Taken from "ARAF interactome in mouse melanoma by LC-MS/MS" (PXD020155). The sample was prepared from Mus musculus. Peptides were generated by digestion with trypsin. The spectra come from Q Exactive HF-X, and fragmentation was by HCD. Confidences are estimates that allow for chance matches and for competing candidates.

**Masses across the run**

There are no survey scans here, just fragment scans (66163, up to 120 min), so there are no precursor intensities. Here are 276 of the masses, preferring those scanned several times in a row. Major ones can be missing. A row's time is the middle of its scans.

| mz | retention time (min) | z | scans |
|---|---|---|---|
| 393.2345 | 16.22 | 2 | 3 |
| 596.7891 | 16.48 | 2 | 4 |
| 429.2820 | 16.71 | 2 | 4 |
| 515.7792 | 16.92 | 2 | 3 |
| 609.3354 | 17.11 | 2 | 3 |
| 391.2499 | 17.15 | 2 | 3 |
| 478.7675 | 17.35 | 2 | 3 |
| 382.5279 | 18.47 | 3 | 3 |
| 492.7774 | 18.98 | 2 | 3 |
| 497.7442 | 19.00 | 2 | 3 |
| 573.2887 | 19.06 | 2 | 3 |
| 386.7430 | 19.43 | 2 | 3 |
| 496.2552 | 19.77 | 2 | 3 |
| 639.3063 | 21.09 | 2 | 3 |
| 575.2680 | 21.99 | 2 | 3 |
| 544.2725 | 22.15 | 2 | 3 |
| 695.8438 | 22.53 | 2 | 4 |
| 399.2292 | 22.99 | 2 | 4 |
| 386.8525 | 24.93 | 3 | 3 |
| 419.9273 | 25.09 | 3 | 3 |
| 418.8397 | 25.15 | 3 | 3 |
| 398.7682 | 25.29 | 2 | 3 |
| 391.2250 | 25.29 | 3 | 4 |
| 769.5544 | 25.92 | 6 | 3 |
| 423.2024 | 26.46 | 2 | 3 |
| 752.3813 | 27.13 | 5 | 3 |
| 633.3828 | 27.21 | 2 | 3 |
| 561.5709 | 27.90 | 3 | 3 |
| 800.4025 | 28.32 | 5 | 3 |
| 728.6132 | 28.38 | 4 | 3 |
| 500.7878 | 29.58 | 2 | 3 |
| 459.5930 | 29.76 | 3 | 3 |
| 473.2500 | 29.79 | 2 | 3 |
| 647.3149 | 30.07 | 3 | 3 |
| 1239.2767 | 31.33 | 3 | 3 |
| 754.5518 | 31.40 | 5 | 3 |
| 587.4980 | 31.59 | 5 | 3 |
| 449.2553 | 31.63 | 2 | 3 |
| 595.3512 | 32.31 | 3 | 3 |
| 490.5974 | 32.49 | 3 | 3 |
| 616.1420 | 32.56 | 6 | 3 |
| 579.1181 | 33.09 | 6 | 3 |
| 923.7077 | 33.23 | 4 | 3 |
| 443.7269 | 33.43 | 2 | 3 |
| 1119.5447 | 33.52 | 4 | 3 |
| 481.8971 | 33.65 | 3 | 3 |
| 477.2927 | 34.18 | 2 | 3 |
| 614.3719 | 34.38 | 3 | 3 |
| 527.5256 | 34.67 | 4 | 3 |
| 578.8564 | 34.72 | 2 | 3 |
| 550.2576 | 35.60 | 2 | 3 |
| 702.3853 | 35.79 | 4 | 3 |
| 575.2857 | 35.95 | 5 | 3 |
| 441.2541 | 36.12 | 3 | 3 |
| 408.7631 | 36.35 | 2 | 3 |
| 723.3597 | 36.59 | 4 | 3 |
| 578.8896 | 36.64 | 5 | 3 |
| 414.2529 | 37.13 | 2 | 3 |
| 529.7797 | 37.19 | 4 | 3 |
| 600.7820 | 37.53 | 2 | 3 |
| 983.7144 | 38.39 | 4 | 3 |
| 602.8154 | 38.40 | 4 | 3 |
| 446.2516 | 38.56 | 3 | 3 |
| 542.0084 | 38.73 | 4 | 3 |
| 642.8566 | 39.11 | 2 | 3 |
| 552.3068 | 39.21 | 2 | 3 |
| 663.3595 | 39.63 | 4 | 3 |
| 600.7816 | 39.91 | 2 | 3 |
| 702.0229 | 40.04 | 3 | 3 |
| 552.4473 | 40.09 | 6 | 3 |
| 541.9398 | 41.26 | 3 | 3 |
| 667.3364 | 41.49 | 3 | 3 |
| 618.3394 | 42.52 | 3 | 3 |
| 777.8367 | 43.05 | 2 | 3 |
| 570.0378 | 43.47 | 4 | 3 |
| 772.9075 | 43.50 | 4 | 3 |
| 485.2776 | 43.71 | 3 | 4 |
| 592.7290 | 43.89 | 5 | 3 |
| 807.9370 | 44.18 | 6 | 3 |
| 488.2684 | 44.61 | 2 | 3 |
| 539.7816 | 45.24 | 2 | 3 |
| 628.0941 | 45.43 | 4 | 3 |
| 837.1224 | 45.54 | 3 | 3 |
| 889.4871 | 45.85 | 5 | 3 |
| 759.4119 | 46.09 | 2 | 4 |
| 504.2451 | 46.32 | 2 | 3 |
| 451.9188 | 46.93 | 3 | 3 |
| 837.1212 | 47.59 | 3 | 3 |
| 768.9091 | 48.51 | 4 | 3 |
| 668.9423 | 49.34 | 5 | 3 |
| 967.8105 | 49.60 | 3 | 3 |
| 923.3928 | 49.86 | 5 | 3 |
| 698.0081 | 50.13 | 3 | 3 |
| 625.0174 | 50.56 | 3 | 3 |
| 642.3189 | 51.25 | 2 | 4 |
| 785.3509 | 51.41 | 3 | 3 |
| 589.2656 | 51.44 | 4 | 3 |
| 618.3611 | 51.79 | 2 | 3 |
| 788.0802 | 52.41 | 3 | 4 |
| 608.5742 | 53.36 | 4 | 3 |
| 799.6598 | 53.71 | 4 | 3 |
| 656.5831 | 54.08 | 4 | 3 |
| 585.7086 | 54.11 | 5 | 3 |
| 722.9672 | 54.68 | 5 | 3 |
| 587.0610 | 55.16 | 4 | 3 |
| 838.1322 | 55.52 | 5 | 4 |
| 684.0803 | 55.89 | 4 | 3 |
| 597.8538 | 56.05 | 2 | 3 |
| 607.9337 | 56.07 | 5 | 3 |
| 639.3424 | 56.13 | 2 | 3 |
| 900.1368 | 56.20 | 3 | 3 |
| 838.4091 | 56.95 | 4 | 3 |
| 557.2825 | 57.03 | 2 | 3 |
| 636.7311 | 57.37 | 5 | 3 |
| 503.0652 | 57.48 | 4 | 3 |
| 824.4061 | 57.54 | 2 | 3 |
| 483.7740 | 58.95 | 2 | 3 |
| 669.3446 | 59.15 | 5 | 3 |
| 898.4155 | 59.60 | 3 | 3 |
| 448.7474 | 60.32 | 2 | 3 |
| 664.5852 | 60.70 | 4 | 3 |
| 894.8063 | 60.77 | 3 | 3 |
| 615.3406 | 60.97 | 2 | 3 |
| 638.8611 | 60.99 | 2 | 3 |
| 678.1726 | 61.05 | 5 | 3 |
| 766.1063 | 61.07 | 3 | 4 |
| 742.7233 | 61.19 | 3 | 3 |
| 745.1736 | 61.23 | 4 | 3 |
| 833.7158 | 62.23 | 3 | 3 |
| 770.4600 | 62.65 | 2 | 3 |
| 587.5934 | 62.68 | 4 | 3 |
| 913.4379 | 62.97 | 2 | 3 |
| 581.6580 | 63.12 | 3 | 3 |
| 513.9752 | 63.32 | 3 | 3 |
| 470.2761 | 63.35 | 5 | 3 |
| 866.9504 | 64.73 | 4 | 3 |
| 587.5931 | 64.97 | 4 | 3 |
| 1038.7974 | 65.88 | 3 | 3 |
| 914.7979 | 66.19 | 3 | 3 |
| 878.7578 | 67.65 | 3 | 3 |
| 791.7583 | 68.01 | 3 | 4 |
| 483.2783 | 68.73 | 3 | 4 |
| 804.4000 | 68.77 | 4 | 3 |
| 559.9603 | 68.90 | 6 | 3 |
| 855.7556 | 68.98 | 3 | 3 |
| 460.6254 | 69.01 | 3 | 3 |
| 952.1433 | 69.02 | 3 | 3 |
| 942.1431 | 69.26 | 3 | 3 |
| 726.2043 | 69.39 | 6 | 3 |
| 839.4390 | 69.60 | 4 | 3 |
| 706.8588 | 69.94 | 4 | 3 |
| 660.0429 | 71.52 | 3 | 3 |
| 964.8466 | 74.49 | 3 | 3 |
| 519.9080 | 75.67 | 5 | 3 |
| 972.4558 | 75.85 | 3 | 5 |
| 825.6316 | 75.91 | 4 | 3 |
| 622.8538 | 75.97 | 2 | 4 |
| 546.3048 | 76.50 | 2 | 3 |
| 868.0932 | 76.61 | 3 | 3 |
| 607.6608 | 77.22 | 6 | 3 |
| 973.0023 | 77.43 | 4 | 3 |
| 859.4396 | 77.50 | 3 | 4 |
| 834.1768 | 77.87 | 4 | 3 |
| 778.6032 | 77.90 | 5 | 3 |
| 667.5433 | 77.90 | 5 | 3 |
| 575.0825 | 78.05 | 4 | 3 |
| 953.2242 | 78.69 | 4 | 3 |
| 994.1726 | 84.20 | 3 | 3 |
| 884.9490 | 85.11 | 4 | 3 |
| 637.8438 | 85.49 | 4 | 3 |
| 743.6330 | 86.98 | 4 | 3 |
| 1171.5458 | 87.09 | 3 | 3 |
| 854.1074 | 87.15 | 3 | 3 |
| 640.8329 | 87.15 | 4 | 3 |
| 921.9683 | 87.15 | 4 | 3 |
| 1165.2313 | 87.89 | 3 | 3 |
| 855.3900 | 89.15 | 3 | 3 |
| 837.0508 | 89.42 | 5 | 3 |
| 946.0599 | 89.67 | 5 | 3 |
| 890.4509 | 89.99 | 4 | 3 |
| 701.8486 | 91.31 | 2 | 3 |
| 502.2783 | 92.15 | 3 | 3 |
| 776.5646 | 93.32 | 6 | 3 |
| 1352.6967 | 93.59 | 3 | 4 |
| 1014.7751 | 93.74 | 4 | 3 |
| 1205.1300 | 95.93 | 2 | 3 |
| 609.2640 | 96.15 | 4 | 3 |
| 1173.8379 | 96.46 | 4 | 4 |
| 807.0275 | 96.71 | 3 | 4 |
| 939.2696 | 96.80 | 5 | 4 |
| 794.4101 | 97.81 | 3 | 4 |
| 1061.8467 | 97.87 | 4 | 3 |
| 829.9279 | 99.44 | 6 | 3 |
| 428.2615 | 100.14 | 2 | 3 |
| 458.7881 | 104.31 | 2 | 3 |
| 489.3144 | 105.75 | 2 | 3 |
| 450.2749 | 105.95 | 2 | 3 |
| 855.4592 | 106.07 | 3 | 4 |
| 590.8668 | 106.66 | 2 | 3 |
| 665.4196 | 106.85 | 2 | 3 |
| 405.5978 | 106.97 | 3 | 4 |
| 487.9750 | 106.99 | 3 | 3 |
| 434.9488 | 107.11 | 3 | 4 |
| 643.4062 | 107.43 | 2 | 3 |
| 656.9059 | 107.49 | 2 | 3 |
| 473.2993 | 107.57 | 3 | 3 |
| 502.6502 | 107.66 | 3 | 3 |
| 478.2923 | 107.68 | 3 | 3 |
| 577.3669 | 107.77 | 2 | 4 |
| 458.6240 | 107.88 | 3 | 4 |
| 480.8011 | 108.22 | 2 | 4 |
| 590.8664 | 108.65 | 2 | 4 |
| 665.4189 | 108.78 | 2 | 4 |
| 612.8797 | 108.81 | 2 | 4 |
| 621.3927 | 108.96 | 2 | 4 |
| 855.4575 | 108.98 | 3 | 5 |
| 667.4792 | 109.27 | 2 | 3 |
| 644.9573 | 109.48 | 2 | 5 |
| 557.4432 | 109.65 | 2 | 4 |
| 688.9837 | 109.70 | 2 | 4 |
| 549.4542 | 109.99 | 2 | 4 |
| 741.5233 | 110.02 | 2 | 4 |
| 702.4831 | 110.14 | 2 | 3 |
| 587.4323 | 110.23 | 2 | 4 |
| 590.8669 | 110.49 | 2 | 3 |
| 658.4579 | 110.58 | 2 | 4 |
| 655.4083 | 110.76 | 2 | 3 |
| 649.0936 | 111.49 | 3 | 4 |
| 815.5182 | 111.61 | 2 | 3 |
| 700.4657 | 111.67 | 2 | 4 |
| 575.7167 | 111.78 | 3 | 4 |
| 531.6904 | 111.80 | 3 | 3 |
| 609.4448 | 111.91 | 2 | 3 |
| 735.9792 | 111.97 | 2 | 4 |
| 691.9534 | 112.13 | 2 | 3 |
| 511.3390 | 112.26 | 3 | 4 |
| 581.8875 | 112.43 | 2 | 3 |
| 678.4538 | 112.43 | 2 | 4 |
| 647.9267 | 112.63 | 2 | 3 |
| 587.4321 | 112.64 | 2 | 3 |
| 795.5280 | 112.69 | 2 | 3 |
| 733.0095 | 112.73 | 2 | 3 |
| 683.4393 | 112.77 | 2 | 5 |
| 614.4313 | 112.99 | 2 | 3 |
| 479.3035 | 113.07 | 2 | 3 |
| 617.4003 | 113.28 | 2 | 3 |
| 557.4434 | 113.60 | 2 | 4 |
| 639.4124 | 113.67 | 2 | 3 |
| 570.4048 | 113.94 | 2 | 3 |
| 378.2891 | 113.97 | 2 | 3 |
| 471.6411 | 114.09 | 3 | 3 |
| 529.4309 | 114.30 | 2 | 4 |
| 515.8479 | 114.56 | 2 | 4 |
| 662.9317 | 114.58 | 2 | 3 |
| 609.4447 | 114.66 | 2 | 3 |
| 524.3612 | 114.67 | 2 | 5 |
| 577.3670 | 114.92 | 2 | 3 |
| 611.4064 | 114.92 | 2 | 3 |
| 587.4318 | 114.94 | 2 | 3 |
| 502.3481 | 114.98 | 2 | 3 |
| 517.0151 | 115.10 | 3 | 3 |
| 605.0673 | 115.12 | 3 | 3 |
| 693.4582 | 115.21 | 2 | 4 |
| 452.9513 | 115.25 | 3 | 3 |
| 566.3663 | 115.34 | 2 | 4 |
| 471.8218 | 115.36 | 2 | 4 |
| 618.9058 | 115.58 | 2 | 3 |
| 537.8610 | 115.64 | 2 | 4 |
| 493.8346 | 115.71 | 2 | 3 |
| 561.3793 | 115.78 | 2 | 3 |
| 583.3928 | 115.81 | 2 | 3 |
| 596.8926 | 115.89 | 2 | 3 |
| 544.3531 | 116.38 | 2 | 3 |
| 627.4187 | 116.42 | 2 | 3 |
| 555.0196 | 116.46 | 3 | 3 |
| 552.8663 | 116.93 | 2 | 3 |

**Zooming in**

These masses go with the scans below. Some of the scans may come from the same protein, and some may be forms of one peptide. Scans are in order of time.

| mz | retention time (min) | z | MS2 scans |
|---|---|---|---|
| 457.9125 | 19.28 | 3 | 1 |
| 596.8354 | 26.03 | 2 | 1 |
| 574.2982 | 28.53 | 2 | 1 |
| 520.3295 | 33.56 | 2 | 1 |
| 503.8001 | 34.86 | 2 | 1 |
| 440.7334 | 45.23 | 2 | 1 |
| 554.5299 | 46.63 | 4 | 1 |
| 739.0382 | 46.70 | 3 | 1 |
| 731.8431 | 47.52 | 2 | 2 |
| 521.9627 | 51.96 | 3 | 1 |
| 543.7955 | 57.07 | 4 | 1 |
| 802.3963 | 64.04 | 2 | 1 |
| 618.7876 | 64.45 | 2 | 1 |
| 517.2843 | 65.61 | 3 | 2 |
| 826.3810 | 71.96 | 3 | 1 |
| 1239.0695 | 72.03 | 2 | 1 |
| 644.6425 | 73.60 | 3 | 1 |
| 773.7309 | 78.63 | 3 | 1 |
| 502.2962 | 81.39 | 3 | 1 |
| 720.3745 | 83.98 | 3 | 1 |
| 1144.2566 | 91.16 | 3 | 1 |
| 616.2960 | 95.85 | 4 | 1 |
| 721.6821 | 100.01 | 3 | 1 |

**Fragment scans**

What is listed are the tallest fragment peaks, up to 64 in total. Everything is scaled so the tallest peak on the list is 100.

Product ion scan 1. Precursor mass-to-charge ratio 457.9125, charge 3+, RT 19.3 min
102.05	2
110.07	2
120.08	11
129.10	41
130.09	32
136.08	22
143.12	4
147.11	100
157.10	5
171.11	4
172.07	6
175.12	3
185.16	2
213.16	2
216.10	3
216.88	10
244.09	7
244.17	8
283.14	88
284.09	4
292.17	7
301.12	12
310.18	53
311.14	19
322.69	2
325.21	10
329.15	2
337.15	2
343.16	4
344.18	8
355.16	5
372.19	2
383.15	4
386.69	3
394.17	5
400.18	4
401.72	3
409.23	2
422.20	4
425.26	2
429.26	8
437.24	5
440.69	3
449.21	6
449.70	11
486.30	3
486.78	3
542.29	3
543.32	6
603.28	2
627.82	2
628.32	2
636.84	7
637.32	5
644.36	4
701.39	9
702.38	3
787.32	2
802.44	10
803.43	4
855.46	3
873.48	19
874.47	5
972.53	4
Peptide: VGNEVATGTGPNKK [very strong, 99%]
Source protein: Double-stranded RNA-binding protein Staufen homolog 2 (Stau2, Q8CJ67)
Marked peaks: y1 at 147.11 | y4 at 486.30 | y5 at 543.32 | y6 at 644.36 | y6++ at 322.69 | y7 at 701.39 | y8 at 802.44 | y8++ at 401.72 | y9 at 873.48 | y9++ at 437.24 | y10 at 972.53 | y10++ at 486.78 | y13++ at 636.84 | b2 at 157.10 | b4 at 400.18 | y1-NH3 at 130.09 | y9-H2O at 855.46 | y11-H2O++ at 542.29 | y13-H2O++ at 627.82 | y13-NH3++ at 628.32 | b4-NH3 at 383.15 | a2 at 129.10 | a4 at 372.19 | VA-CO internal at 143.12 | VA internal at 171.11 | GN internal at 172.07 | GTG internal at 216.10 | NE internal at 244.09 | NEV internal at 343.16 | imm. E at 102.05

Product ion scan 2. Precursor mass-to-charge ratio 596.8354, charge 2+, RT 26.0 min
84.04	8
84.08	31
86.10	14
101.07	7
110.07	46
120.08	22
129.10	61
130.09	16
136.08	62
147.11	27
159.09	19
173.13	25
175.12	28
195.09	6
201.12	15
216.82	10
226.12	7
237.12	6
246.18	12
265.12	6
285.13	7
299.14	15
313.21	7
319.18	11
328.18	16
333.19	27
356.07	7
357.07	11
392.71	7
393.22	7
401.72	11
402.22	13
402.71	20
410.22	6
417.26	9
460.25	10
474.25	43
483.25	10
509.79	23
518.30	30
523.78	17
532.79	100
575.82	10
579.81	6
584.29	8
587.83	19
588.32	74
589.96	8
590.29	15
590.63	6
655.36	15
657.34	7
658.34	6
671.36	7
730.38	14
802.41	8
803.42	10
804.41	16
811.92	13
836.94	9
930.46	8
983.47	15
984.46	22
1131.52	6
Peptide: RREFVMQVK [strong, 95%]
Source protein: Double-stranded RNA-binding protein Staufen homolog 2 (Stau2, Q8CJ67) (or a close relative)
Marked peaks: y1 at 147.11 | y2 at 246.18 | b2 at 313.21 | b6++ at 410.22 | b7++ at 474.25 | b8++ at 523.78 | y1-H2O at 129.10 | y1-NH3 at 130.09 | b5-NH3 at 671.36 | b6-NH3 at 802.41 | b7-NH3 at 930.46 | p-H2O++ at 587.83 | p-NH3++ at 588.32 | imm. E-H2O at 84.04 | imm. K-NH3 at 84.08 | imm. Q at 101.07 | imm. F at 120.08

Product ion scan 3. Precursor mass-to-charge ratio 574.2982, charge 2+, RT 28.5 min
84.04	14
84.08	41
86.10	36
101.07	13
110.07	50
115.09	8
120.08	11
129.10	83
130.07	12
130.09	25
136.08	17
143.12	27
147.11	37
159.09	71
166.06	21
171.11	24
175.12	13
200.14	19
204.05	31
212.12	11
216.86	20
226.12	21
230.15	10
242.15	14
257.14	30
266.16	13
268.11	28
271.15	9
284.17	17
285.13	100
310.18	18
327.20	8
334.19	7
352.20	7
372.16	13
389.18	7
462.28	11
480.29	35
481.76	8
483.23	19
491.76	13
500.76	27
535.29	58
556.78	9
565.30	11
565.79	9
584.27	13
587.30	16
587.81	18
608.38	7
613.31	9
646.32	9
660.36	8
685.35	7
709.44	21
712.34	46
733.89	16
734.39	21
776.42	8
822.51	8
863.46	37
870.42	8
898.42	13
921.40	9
Peptide: FHSIQPQYK [very strong, 99%]
Source protein: Double-stranded RNA-binding protein Staufen homolog 2 (Stau2, Q8CJ67)
Marked peaks: y1 at 147.11 | y2 at 310.18 | y4 at 535.29 | y7 at 863.46 | y8++ at 500.76 | b2 at 285.13 | b3 at 372.16 | b5 at 613.31 | y1-H2O at 129.10 | y1-NH3 at 130.09 | y5-NH3 at 646.32 | y8-H2O++ at 491.76 | a2 at 257.14 | p-H2O++ at 565.30 | p-NH3++ at 565.79 | PQY internal at 389.18 | imm. Q-NH3 at 84.04 | imm. K-NH3 at 84.08 | imm. L/I at 86.10 | imm. Q at 101.07 | imm. H at 110.07 | imm. F at 120.08 | imm. Y at 136.08
Probably mixed in: RNPDTQWITKPVHK [z=3] - b2 at 271.15 | y2 at 284.17 | y4 at 480.29 | b4 at 483.23 | b5 at 584.27 | y5 at 608.38 | y6 at 709.44 | b6 at 712.34 | b7 at 898.42

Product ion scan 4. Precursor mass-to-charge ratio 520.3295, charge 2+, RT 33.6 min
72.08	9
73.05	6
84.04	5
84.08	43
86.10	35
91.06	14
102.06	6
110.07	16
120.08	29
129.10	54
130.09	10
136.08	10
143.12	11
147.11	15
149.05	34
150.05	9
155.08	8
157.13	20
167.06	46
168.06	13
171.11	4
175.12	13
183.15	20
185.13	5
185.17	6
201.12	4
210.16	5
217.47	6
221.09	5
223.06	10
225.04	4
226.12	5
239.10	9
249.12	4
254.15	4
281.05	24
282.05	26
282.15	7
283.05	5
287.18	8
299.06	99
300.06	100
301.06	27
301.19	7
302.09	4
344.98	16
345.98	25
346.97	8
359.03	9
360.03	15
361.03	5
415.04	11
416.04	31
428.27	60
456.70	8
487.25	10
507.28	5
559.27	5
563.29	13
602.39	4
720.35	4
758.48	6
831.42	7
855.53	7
Peptide: AIPGVVEKVK [strong, 90%]
Source protein: Exosome RNA helicase MTR4 (Mtrex, Q9CZU3)
Marked peaks: y1 at 147.11 | y5 at 602.39 | y7 at 758.48 | y8 at 855.53 | y8++ at 428.27 | b2 at 185.13 | y1-H2O at 129.10 | y1-NH3 at 130.09 | a2 at 157.13 | imm. V at 72.08 | imm. E-H2O at 84.04 | imm. K-NH3 at 84.08 | imm. L/I at 86.10 | imm. E at 102.06

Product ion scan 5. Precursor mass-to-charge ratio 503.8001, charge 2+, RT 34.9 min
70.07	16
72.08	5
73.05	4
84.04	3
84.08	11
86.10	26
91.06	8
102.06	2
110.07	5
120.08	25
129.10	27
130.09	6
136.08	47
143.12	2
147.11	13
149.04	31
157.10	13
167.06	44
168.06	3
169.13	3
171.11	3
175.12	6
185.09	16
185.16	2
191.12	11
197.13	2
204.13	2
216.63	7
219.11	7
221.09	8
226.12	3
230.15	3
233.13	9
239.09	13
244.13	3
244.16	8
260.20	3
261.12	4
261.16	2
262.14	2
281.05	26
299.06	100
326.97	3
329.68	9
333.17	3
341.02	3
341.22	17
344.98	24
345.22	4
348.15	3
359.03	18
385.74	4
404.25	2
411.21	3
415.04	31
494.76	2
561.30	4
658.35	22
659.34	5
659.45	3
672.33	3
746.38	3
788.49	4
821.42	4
Peptide: FAEGITKIK [strong, 90%]
Source protein: Exosome RNA helicase MTR4 (Mtrex, Q9CZU3)
Marked peaks: y1 at 147.11 | y2 at 260.20 | y6 at 659.45 | y7 at 788.49 | b2 at 219.11 | b3 at 348.15 | y1-H2O at 129.10 | y1-NH3 at 130.09 | y7-H2O++ at 385.74 | a2 at 191.12 | imm. E-H2O at 84.04 | imm. K-NH3 at 84.08 | imm. L/I at 86.10 | imm. E at 102.06 | imm. F at 120.08

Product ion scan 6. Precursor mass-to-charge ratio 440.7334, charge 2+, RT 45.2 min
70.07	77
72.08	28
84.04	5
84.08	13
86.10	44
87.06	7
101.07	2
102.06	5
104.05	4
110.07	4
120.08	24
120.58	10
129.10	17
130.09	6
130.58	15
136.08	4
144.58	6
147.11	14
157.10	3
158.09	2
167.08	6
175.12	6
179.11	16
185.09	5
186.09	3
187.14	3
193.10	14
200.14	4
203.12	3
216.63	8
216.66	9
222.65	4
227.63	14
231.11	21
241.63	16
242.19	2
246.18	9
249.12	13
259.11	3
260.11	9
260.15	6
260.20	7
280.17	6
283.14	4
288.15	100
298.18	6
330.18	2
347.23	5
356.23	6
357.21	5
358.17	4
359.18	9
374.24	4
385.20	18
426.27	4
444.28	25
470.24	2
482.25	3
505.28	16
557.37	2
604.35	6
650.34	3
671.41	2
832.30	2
Peptide: EFVMQVK [very strong, 98%]
Source protein: Double-stranded RNA-binding protein Staufen homolog 2 (Stau2, Q8CJ67) (or a close relative)
Marked peaks: y1 at 147.11 | y2 at 246.18 | y3 at 374.24 | y4 at 505.28 | y5 at 604.35 | y1-H2O at 129.10 | y1-NH3 at 130.09 | y3-H2O at 356.23 | y3-NH3 at 357.21 | b2-H2O at 259.11 | b3-H2O at 358.17 | a1 at 102.06 | a2 at 249.12 | imm. V at 72.08 | imm. E-H2O at 84.04 | imm. K-NH3 at 84.08 | imm. Q at 101.07 | imm. M at 104.05 | imm. F at 120.08
Probably mixed in: RMPPPANLPSLK [z=3] - y2 at 260.20 | b2 at 288.15 | y3 at 347.23 | b3 at 385.20 | y4 at 444.28 | b4 at 482.25 | y5 at 557.37

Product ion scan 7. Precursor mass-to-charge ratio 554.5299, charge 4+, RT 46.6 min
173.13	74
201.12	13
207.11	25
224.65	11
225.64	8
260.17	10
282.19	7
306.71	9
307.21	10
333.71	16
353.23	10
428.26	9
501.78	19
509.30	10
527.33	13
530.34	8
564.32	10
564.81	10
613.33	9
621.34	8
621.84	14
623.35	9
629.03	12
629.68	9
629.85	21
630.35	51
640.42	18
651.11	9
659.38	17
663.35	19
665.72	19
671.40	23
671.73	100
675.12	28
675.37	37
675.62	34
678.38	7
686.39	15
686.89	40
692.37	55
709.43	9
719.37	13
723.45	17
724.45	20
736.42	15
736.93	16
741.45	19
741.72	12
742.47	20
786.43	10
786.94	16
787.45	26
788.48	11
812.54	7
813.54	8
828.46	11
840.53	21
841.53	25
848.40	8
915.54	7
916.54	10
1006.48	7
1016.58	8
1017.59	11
Peptide: SFVTRVSVGEFSAEGEGNSKK [weak, 60%]
Source protein: Double-stranded RNA-binding protein Staufen homolog 2 (Stau2, Q8CJ67), if the peptide is right
Marked peaks: y7 at 719.37 | y8 at 848.40 | y10 at 1006.48 | a2 at 207.11

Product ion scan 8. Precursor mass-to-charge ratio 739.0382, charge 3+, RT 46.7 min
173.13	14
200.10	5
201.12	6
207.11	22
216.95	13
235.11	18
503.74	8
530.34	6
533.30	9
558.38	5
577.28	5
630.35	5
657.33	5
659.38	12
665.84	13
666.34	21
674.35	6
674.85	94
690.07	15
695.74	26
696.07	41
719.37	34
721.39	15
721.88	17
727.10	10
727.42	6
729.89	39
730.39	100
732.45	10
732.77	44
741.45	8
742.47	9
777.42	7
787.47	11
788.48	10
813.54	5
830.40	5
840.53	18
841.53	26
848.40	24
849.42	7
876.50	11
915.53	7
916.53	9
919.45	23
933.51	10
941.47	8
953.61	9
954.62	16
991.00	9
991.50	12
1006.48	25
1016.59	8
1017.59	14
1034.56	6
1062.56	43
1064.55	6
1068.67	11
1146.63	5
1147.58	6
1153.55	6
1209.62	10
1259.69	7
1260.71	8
Peptide: SFVTRVSVGEFSAEGEGNSKK [very strong, 99%]
Source protein: Double-stranded RNA-binding protein Staufen homolog 2 (Stau2, Q8CJ67)
Marked peaks: y5 at 533.30 | y7 at 719.37 | y8 at 848.40 | y9 at 919.45 | y10 at 1006.48 | y10++ at 503.74 | y11 at 1153.55 | y11++ at 577.28 | y18++ at 941.47 | y19++ at 991.00 | y20++ at 1064.55 | b2 at 235.11 | b7 at 777.42 | b8 at 876.50 | b9 at 933.51 | b10 at 1062.56 | b11 at 1209.62 | y8-H2O at 830.40 | a2 at 207.11 | a10 at 1034.56 | y19++ M+1 at 991.50

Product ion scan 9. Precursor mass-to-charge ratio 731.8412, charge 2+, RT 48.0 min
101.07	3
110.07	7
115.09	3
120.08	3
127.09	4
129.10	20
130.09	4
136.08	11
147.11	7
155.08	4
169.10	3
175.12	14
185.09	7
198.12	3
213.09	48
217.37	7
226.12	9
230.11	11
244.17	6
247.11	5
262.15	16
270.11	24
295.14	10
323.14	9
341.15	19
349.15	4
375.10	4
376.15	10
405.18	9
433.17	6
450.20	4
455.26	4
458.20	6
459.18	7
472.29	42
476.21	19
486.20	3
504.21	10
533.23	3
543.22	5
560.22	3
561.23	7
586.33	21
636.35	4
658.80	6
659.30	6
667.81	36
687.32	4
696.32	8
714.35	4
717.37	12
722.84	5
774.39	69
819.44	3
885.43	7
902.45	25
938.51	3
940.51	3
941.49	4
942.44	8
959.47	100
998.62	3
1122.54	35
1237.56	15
Peptide: AGPDYGQGMNPISR [very strong, 99%]
Source protein: Double-stranded RNA-binding protein Staufen homolog 2 (Stau2, Q8CJ67)
Marked peaks: y1 at 175.12 | y2 at 262.15 | y4 at 472.29 | y5 at 586.33 | y6 at 717.37 | y7 at 774.39 | y8 at 902.45 | y9 at 959.47 | y10 at 1122.54 | y11 at 1237.56 | y12++ at 667.81 | y13++ at 696.32 | b3 at 226.12 | b4 at 341.15 | b5 at 504.21 | b6 at 561.23 | y4-NH3 at 455.26 | y8-NH3 at 885.43 | y9-NH3 at 942.44 | y12-H2O++ at 658.80 | y12-NH3++ at 659.30 | y13-H2O++ at 687.32 | b4-H2O at 323.14 | b5-H2O at 486.20 | b6-H2O at 543.22 | a2 at 101.07 | a3 at 198.12 | a5 at 476.21 | a6 at 533.23 | GP-CO internal at 127.09 | GP internal at 155.08 | PD-CO internal at 185.09 | PD internal at 213.09 | GPD internal at 270.11 | YGQ internal at 349.15 | PDY internal at 376.15 | GPDY internal at 433.17 | imm. Y at 136.08

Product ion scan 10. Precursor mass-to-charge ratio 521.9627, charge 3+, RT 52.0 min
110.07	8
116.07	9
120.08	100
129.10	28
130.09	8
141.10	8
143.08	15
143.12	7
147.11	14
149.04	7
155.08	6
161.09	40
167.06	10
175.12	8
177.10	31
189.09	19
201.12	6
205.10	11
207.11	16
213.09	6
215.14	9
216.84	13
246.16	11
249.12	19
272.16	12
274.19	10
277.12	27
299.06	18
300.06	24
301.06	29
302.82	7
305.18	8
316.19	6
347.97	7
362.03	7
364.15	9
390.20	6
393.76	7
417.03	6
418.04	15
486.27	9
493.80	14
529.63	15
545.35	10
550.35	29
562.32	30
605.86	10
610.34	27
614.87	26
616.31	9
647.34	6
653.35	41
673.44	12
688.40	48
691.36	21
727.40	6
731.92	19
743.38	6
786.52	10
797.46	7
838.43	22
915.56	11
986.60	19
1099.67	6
Peptide: TSFEIAELKERLK [very strong, 99%]
Source protein: YEATS domain-containing protein 4 (Yeats4, Q9CR11)
Marked peaks: y1 at 147.11 | y4 at 545.35 | y5 at 673.44 | y6 at 786.52 | y6++ at 393.76 | y7 at 915.56 | y8 at 986.60 | y8++ at 493.80 | y9 at 1099.67 | y9++ at 550.35 | y10++ at 614.87 | y11++ at 688.40 | y12++ at 731.92 | b2 at 189.09 | y1-H2O at 129.10 | y1-NH3 at 130.09 | y10-H2O++ at 605.86 | a2 at 161.09 | SFE internal at 364.15 | FEI internal at 390.20 | imm. F at 120.08

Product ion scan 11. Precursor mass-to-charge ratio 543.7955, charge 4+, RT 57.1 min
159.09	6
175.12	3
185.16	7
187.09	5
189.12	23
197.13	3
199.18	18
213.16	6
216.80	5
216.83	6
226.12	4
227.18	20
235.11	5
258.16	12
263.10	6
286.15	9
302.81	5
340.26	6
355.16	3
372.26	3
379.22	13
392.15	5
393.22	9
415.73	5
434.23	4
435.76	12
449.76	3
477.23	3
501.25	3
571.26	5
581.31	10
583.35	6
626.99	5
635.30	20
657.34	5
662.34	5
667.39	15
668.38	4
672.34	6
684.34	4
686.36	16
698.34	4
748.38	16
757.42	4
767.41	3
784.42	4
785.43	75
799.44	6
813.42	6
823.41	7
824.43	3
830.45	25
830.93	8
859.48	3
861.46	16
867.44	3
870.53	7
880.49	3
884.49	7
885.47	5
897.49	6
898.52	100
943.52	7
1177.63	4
Peptide: VWVKPGAEQSFLYGNHVLK [strong, 90%]
Source protein: 60S ribosome subunit biogenesis protein NIP7 homolog (Nip7, Q9CXK8)
Marked peaks: y7 at 830.45 | y7++ at 415.73 | y8 at 943.52 | y10 at 1177.63 | y10+++ at 393.22 | b2 at 286.15 | b6 at 667.39 | b8++ at 434.23 | y7-NH3 at 813.42 | y16-H2O++ at 885.47 | a2 at 258.16 | imm. W at 159.09

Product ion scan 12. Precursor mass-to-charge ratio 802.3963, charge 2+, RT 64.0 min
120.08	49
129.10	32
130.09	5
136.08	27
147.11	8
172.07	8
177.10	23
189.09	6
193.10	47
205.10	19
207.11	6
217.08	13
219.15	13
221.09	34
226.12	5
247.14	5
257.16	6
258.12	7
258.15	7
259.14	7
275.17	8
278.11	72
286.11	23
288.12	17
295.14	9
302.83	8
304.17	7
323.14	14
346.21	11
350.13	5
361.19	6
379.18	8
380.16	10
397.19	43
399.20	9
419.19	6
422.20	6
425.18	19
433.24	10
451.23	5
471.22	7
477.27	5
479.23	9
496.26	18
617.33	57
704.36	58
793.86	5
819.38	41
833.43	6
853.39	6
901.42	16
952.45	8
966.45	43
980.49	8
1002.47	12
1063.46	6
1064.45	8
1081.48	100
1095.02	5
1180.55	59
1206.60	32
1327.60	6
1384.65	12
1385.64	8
Peptide: no reliable match
Some peaks fit a peptide that may have been co-isolated: GYGFVDFDSPSSAQK [z=2] - y1 at 147.11 | b2 at 221.09 | y2 at 275.17 | b3 at 278.11 | y3 at 346.21 | b4 at 425.18 | y4 at 433.24 | y6 at 617.33 | y7 at 704.36 | y8 at 819.38 | y9 at 966.45 | y10 at 1081.48 | y11 at 1180.55

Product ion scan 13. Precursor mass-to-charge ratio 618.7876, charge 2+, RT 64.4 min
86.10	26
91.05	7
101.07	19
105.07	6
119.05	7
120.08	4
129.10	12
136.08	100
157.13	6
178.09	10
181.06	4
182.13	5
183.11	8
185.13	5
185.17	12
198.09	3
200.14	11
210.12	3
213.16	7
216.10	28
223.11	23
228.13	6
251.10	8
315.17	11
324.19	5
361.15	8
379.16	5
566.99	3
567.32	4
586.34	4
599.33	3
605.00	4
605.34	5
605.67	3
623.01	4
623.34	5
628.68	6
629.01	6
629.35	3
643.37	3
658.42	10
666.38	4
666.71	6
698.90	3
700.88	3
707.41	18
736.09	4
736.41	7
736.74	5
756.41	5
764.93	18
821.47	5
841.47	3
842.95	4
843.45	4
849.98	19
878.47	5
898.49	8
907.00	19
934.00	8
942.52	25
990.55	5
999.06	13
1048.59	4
Peptide: unidentified

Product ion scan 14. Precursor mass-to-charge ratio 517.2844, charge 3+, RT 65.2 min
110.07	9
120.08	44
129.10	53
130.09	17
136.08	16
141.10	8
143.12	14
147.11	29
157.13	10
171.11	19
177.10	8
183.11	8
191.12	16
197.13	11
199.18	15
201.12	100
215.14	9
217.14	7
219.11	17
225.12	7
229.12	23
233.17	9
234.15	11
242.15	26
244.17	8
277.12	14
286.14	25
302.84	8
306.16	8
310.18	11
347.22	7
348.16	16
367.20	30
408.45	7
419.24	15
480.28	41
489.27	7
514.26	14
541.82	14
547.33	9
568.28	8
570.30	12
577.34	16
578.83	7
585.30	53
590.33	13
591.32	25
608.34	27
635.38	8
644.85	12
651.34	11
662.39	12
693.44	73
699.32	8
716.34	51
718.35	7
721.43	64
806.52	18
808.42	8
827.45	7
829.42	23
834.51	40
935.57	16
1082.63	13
Peptide: KNAAEAMLLQLGYK [very strong, 99%]
Source protein: Double-stranded RNA-binding protein Staufen homolog 2 (Stau2, Q8CJ67)
Marked peaks: y1 at 147.11 | y2 at 310.18 | y3 at 367.20 | y4 at 480.28 | y5 at 608.34 | y6 at 721.43 | y7 at 834.51 | b5 at 514.26 | b6 at 585.30 | b7 at 716.34 | b8 at 829.42 | y1-H2O at 129.10 | y1-NH3 at 130.09 | y5-NH3 at 591.32 | b6-NH3 at 568.28 | b7-NH3 at 699.32 | imm. Y at 136.08

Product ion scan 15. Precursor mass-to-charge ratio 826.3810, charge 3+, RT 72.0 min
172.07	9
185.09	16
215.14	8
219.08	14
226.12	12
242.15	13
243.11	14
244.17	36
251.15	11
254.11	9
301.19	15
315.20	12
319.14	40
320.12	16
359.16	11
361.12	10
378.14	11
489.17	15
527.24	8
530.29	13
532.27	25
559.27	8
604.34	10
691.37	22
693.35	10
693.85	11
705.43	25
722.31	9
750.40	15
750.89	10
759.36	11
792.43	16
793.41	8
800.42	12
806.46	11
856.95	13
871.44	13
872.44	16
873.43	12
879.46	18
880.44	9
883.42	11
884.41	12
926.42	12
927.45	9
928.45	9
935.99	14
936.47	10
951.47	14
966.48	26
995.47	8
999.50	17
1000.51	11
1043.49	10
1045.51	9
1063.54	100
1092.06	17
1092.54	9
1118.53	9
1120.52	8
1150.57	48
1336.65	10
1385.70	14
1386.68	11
Peptide: DMNQPSSSFFSVSPSSTSSATVAR [strong, 90%]
Source protein: Double-stranded RNA-binding protein Staufen homolog 2 (Stau2, Q8CJ67)
Marked peaks: y6 at 604.34 | y7 at 691.37 | y8 at 792.43 | y9 at 879.46 | y10 at 966.48 | y11 at 1063.54 | y11++ at 532.27 | y12 at 1150.57 | y14 at 1336.65 | b3 at 361.12 | b4 at 489.17 | y11-H2O at 1045.51 | a2 at 219.08 | PSSS internal at 359.16
Probably mixed in: NGFIQSLKDDPSQSANVLGEAQKLNDSQAPK [z=4] - b2 at 172.07 | y2 at 244.17 | y3 at 315.20 | b3 at 319.14 | y5 at 530.29 | y7 at 759.36 | y8 at 872.44 | y13 at 1385.70

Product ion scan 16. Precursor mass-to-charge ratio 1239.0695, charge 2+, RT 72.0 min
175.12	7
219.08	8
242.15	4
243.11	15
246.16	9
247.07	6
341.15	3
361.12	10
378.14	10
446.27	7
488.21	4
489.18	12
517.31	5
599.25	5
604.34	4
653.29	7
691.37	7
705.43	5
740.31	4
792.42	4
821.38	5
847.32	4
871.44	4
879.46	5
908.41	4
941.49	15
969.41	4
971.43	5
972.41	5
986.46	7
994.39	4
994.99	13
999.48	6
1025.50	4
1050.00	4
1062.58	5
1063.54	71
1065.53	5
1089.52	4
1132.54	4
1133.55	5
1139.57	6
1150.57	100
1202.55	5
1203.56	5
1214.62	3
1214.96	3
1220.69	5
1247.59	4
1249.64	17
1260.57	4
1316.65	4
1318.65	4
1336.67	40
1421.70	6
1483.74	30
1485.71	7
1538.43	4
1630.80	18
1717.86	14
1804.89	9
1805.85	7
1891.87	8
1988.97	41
Same neutral mass as scan 15, at another charge and at about the same time. The peaks in common include that scan's b4, y6, y7, y8, y9, y11, y12 and y14.
Peptide: DMNQPSSSFFSVSPSSTSSATVAR [very strong, 99%]
Source protein: Double-stranded RNA-binding protein Staufen homolog 2 (Stau2, Q8CJ67)
Marked peaks: y1 at 175.12 | y2 at 246.16 | y4 at 446.27 | y5 at 517.31 | y6 at 604.34 | y7 at 691.37 | y8 at 792.42 | y9 at 879.46 | y11 at 1063.54 | y12 at 1150.57 | y13 at 1249.64 | y14 at 1336.67 | y15 at 1483.74 | y16 at 1630.80 | y17 at 1717.86 | y18 at 1804.89 | y20 at 1988.97 | y20++ at 994.99 | b2 at 247.07 | b3 at 361.12 | b4 at 489.18 | b8 at 847.32 | b9 at 994.39 | y12-H2O at 1132.54 | y12-NH3 at 1133.55 | y14-H2O at 1318.65 | y20-NH3++ at 986.46 | y21-H2O++ at 1050.00 | a2 at 219.08 | NQ internal at 243.11 | PSSSFF internal at 653.29

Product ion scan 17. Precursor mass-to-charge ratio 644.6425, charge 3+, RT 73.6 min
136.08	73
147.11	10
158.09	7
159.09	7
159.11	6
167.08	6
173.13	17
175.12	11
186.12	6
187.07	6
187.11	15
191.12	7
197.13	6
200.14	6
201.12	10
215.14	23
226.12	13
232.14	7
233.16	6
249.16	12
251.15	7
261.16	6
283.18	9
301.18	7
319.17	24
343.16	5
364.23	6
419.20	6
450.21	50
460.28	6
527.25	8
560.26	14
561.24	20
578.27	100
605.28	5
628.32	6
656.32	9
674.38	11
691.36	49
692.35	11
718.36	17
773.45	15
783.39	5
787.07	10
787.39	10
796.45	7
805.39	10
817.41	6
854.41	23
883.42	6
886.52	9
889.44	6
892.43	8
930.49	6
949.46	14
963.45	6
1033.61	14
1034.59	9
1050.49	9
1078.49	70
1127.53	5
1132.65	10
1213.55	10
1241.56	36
Peptide: DFRWISSGEYIQMSGR [very strong, 99%]
Source protein: Exosome RNA helicase MTR4 (Mtrex, Q9CZU3)
Marked peaks: y1 at 175.12 | y2 at 232.14 | y3 at 319.17 | y4 at 450.21 | y5 at 578.27 | y6 at 691.36 | y7 at 854.41 | y10 at 1127.53 | b3 at 419.20 | b4 at 605.28 | b5 at 718.36 | b6 at 805.39 | b7 at 892.43 | b8 at 949.46 | b9 at 1078.49 | b10 at 1241.56 | y1-NH3 at 158.09 | y5-H2O at 560.26 | y5-NH3 at 561.24 | b6-H2O at 787.39 | a10 at 1213.55 | IS-CO internal at 173.13 | GE internal at 187.07 | IS internal at 201.12 | imm. Y at 136.08 | imm. W at 159.09

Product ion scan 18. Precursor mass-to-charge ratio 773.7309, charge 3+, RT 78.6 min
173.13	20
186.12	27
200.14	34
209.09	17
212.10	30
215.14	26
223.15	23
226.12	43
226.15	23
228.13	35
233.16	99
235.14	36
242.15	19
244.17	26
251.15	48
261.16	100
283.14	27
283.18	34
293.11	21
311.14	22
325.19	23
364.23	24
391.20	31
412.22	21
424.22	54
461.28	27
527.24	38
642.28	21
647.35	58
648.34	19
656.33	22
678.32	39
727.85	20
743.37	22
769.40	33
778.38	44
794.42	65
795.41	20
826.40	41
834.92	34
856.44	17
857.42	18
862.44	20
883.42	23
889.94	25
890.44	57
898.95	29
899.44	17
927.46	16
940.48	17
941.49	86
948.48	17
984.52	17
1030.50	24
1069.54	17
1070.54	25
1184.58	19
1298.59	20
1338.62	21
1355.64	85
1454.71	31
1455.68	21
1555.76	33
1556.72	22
Peptide: IFYVQLTVGNNEFFGEGKTR [very strong, 99%]
Source protein: Double-stranded RNA-binding protein Staufen homolog 2 (Stau2, Q8CJ67)
Marked peaks: y4 at 461.28 | y6 at 647.35 | y7 at 794.42 | y8 at 941.49 | y9 at 1070.54 | y10 at 1184.58 | y11 at 1298.59 | y12 at 1355.64 | y12++ at 678.32 | y13 at 1454.71 | y13++ at 727.85 | y14 at 1555.76 | y14++ at 778.38 | y15++ at 834.92 | y16++ at 898.95 | y17++ at 948.48 | b2 at 261.16 | b3 at 424.22 | y9-NH3++ at 527.24 | y12-NH3 at 1338.62 | y15-NH3++ at 826.40 | y16-H2O++ at 889.94 | y16-NH3++ at 890.44 | a2 at 233.16 | GK internal at 186.12 | VQ-CO internal at 200.14 | LT internal at 215.14 | VQ internal at 228.13 | QL internal at 242.15 | FY-CO internal at 283.14 | FY internal at 311.14 | YVQ internal at 391.20

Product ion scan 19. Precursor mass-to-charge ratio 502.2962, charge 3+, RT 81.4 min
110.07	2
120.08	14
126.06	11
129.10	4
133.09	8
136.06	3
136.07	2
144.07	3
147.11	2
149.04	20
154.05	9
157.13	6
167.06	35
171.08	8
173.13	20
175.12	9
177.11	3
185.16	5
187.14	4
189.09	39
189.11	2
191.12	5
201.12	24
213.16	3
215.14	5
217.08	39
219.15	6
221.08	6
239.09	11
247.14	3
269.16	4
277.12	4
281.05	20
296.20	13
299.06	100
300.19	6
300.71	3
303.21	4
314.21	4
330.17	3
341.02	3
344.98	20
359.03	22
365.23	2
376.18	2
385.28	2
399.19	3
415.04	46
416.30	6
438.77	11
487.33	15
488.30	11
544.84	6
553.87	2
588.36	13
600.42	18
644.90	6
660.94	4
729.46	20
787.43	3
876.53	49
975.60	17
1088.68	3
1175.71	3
Peptide: SEISLVFEIALKR [very strong, 99%]
Source protein: Double-stranded RNA-binding protein Staufen homolog 2 (Stau2, Q8CJ67)
Marked peaks: y1 at 175.12 | y2 at 303.21 | y3 at 416.30 | y4 at 487.33 | y5 at 600.42 | y5++ at 300.71 | y6 at 729.46 | y6++ at 365.23 | y7 at 876.53 | y7++ at 438.77 | y8 at 975.60 | y8++ at 488.30 | y9 at 1088.68 | y9++ at 544.84 | y10 at 1175.71 | y10++ at 588.36 | y11++ at 644.90 | b2 at 217.08 | b3 at 330.17 | b4-H2O at 399.19 | a2 at 189.09 | ISL-H2O internal at 296.20 | SLV internal at 300.19 | ISL internal at 314.21 | VFE internal at 376.18 | imm. F at 120.08

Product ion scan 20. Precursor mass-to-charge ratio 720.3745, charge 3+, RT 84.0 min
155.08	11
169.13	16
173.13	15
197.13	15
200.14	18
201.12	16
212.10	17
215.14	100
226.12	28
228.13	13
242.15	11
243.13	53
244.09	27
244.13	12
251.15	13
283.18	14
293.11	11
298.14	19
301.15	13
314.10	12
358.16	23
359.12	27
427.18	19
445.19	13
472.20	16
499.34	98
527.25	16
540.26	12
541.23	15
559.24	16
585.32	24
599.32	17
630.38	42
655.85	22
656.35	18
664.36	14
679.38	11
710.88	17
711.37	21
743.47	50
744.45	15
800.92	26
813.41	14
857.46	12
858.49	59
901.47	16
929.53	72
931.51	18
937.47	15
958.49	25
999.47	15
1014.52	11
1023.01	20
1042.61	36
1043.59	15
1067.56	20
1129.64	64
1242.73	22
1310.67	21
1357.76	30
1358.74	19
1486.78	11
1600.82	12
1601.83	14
Peptide: IEDSINEDLSLADLMPRVK isolated at M+1 [very strong, 99%]
Source protein: Exosome RNA helicase MTR4 (Mtrex, Q9CZU3)
Marked peaks: y4 at 499.34 | y5 at 630.38 | y6 at 743.47 | y7 at 858.49 | y8 at 929.53 | y9 at 1042.61 | y10 at 1129.64 | y11 at 1242.73 | y12 at 1357.76 | y12++ at 679.38 | y13 at 1486.78 | y14 at 1600.82 | y14++ at 800.92 | y15++ at 857.46 | y17++ at 958.49 | y18++ at 1023.01 | b2 at 243.13 | b3 at 358.16 | b4 at 445.19 | y18-NH3++ at 1014.52 | b4-H2O at 427.18 | b5-H2O at 540.26 | a2 at 215.14 | SI-CO internal at 173.13 | IN-CO internal at 200.14 | SI internal at 201.12 | IN internal at 228.13 | NE internal at 244.09 | NED internal at 359.12 | INED internal at 472.20 | y14 M+1 at 1601.83

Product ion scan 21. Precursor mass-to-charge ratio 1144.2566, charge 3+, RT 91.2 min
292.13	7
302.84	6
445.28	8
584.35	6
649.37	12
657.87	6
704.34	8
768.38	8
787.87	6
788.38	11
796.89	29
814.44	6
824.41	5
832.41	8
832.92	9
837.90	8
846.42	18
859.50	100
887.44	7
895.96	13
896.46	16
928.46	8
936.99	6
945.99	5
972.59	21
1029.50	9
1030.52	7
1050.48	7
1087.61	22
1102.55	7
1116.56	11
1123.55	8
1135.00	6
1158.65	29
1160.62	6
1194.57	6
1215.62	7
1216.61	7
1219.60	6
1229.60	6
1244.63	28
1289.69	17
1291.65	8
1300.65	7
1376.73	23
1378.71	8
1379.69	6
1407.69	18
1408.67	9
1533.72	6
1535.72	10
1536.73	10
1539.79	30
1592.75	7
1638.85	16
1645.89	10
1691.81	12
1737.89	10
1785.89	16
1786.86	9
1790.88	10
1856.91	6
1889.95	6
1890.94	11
Peptide: SGLGRITENTSQYQGVVVYSMADIPLGFGVAAK isolated at M+2 [very strong, 99%]
Source protein: 60S ribosome subunit biogenesis protein NIP7 homolog (Nip7, Q9CXK8)
Marked peaks: y5 at 445.28 | y7 at 649.37 | y9 at 859.50 | y10 at 972.59 | y11 at 1087.61 | y12 at 1158.65 | y13 at 1289.69 | y14 at 1376.73 | y15 at 1539.79 | y16 at 1638.85 | b6 at 584.35 | b8 at 814.44 | b11 at 1116.56 | b12 at 1244.63 | b13 at 1407.69 | b13++ at 704.34 | b14++ at 768.38 | b15 at 1592.75 | b15++ at 796.89 | b16 at 1691.81 | b16++ at 846.42 | b17 at 1790.88 | b17++ at 895.96 | b18 at 1889.95 | b15-H2O++ at 787.87 | b15-NH3++ at 788.38 | b16-NH3++ at 837.90 | b17-NH3++ at 887.44 | b18-NH3++ at 936.99 | a13 at 1379.69 | QY internal at 292.13 | b17++ M+1 at 896.46 | b18 M+1 at 1890.94

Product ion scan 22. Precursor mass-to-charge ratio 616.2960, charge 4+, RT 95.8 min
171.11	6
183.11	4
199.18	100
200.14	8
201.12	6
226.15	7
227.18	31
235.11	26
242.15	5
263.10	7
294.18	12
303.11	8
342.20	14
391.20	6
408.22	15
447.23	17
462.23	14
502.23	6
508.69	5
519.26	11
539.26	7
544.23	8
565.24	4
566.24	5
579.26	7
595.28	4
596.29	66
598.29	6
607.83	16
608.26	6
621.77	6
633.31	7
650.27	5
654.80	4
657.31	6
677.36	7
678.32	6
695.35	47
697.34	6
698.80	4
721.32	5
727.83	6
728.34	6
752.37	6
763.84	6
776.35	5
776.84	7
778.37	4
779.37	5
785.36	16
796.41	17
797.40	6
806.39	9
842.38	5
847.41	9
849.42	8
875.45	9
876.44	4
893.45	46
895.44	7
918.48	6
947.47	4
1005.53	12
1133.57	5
Peptide: AVTGYTDPYTGDQISLFQAMQR [weak, 60%]
Source protein: Epiplakin (Eppk1, Q8R0W0), if the peptide is right
Marked peaks: y5 at 633.31 | y7 at 893.45 | y7++ at 447.23 | y12++ at 697.34 | b2 at 171.11 | y7-NH3 at 876.44

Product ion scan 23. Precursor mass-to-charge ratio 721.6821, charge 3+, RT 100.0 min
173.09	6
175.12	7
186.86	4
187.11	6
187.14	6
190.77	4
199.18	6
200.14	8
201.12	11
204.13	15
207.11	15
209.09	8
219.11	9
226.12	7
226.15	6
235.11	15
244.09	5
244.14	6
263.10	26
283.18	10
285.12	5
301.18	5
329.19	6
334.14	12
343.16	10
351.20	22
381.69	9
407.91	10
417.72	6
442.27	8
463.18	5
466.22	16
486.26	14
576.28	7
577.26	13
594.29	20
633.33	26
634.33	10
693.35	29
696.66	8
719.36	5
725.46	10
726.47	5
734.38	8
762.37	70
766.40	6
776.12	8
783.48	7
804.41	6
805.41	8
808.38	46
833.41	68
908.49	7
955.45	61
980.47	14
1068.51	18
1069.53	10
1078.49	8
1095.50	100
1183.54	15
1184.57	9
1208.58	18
Peptide: RSELFEAFDLFDVQDFGK [very strong, 99%]
Source protein: Proto-oncogene vav (Vav1, P27870)
Marked peaks: y2 at 204.13 | y3 at 351.20 | y4 at 466.22 | y5 at 594.29 | y6 at 693.35 | y7 at 808.38 | y8 at 955.45 | y9 at 1068.51 | y10 at 1183.54 | b2 at 244.14 | b4 at 486.26 | b5 at 633.33 | b6 at 762.37 | b6++ at 381.69 | b7 at 833.41 | b8 at 980.47 | b9 at 1095.50 | b10 at 1208.58 | y2-NH3 at 187.11 | y5-H2O at 576.28 | y5-NH3 at 577.26 | b9-NH3 at 1078.49 | a6 at 734.38 | a7 at 805.41 | AF internal at 219.11 | FD-CO internal at 235.11 | QD internal at 244.09 | FD internal at 263.10 | AFD internal at 334.14 | DVQ internal at 343.16 | EAFD internal at 463.18

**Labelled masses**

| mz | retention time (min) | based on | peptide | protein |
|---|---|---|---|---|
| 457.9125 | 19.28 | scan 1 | VGNEVATGTGPNKK | Stau2 |
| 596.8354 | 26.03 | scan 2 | RREFVMQVK | Stau2 (or a close relative) |
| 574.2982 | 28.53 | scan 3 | FHSIQPQYK | Stau2 |
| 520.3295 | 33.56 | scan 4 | AIPGVVEKVK | Mtrex |
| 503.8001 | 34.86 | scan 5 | FAEGITKIK | Mtrex |
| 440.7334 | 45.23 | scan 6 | EFVMQVK | Stau2 (or a close relative) |
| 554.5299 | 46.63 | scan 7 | SFVTRVSVGEFSAEGEGNSKK (uncertain) | Stau2, if the peptide is right |
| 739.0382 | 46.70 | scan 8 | SFVTRVSVGEFSAEGEGNSKK | Stau2 |
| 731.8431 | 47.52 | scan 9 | AGPDYGQGMNPISR | Stau2 |
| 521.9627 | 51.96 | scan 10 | TSFEIAELKERLK | Yeats4 |
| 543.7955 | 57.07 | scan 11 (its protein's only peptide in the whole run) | VWVKPGAEQSFLYGNHVLK | Nip7 (rests on one peptide) |
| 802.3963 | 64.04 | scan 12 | unknown | - |
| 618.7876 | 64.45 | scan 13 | unknown | - |
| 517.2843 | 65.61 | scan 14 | KNAAEAMLLQLGYK | Stau2 |
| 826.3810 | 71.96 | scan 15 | DMNQPSSSFFSVSPSSTSSATVAR | Stau2 |
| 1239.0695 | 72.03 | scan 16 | DMNQPSSSFFSVSPSSTSSATVAR | Stau2 |
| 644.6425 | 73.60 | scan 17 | DFRWISSGEYIQMSGR | Mtrex |
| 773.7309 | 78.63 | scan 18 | IFYVQLTVGNNEFFGEGKTR | Stau2 |
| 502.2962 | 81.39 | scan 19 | SEISLVFEIALKR | Stau2 |
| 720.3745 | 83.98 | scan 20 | IEDSINEDLSLADLMPRVK isolated at M+1 | Mtrex |
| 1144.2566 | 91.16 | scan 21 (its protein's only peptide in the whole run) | SGLGRITENTSQYQGVVVYSMADIPLGFGVAAK isolated at M+2 | Nip7 (rests on one peptide) |
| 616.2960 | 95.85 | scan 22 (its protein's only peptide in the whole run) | AVTGYTDPYTGDQISLFQAMQR (uncertain) | Eppk1, if the peptide is right (rests on one peptide) |
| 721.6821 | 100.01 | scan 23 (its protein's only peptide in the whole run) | RSELFEAFDLFDVQDFGK | Vav1 (rests on one peptide) |

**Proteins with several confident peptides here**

- Scans 1, 2, 3, 6, 8, 9, 14, 15, 16, 18 and 19: 10 peptides of Double-stranded RNA-binding protein Staufen homolog 2 (Stau2, Q8CJ67). These scans cover residues 19-27, 145-164, 207-219, 238-258, 298-311, 337-359, 363-376 and 443-466 of its 570 residues. 2 of the peptides could also come from a close relative. Scan 7 may belong here too.
- Scans 4, 5, 17 and 20: 4 peptides of Exosome RNA helicase MTR4 (Mtrex, Q9CZU3). These scans cover residues 80-98, 506-521, 595-604 and 1021-1029 of its 1040 residues.
- Scans 11 and 21: 2 peptides of 60S ribosome subunit biogenesis protein NIP7 homolog (Nip7, Q9CXK8). These scans cover residues 97-148 of its 180 residues.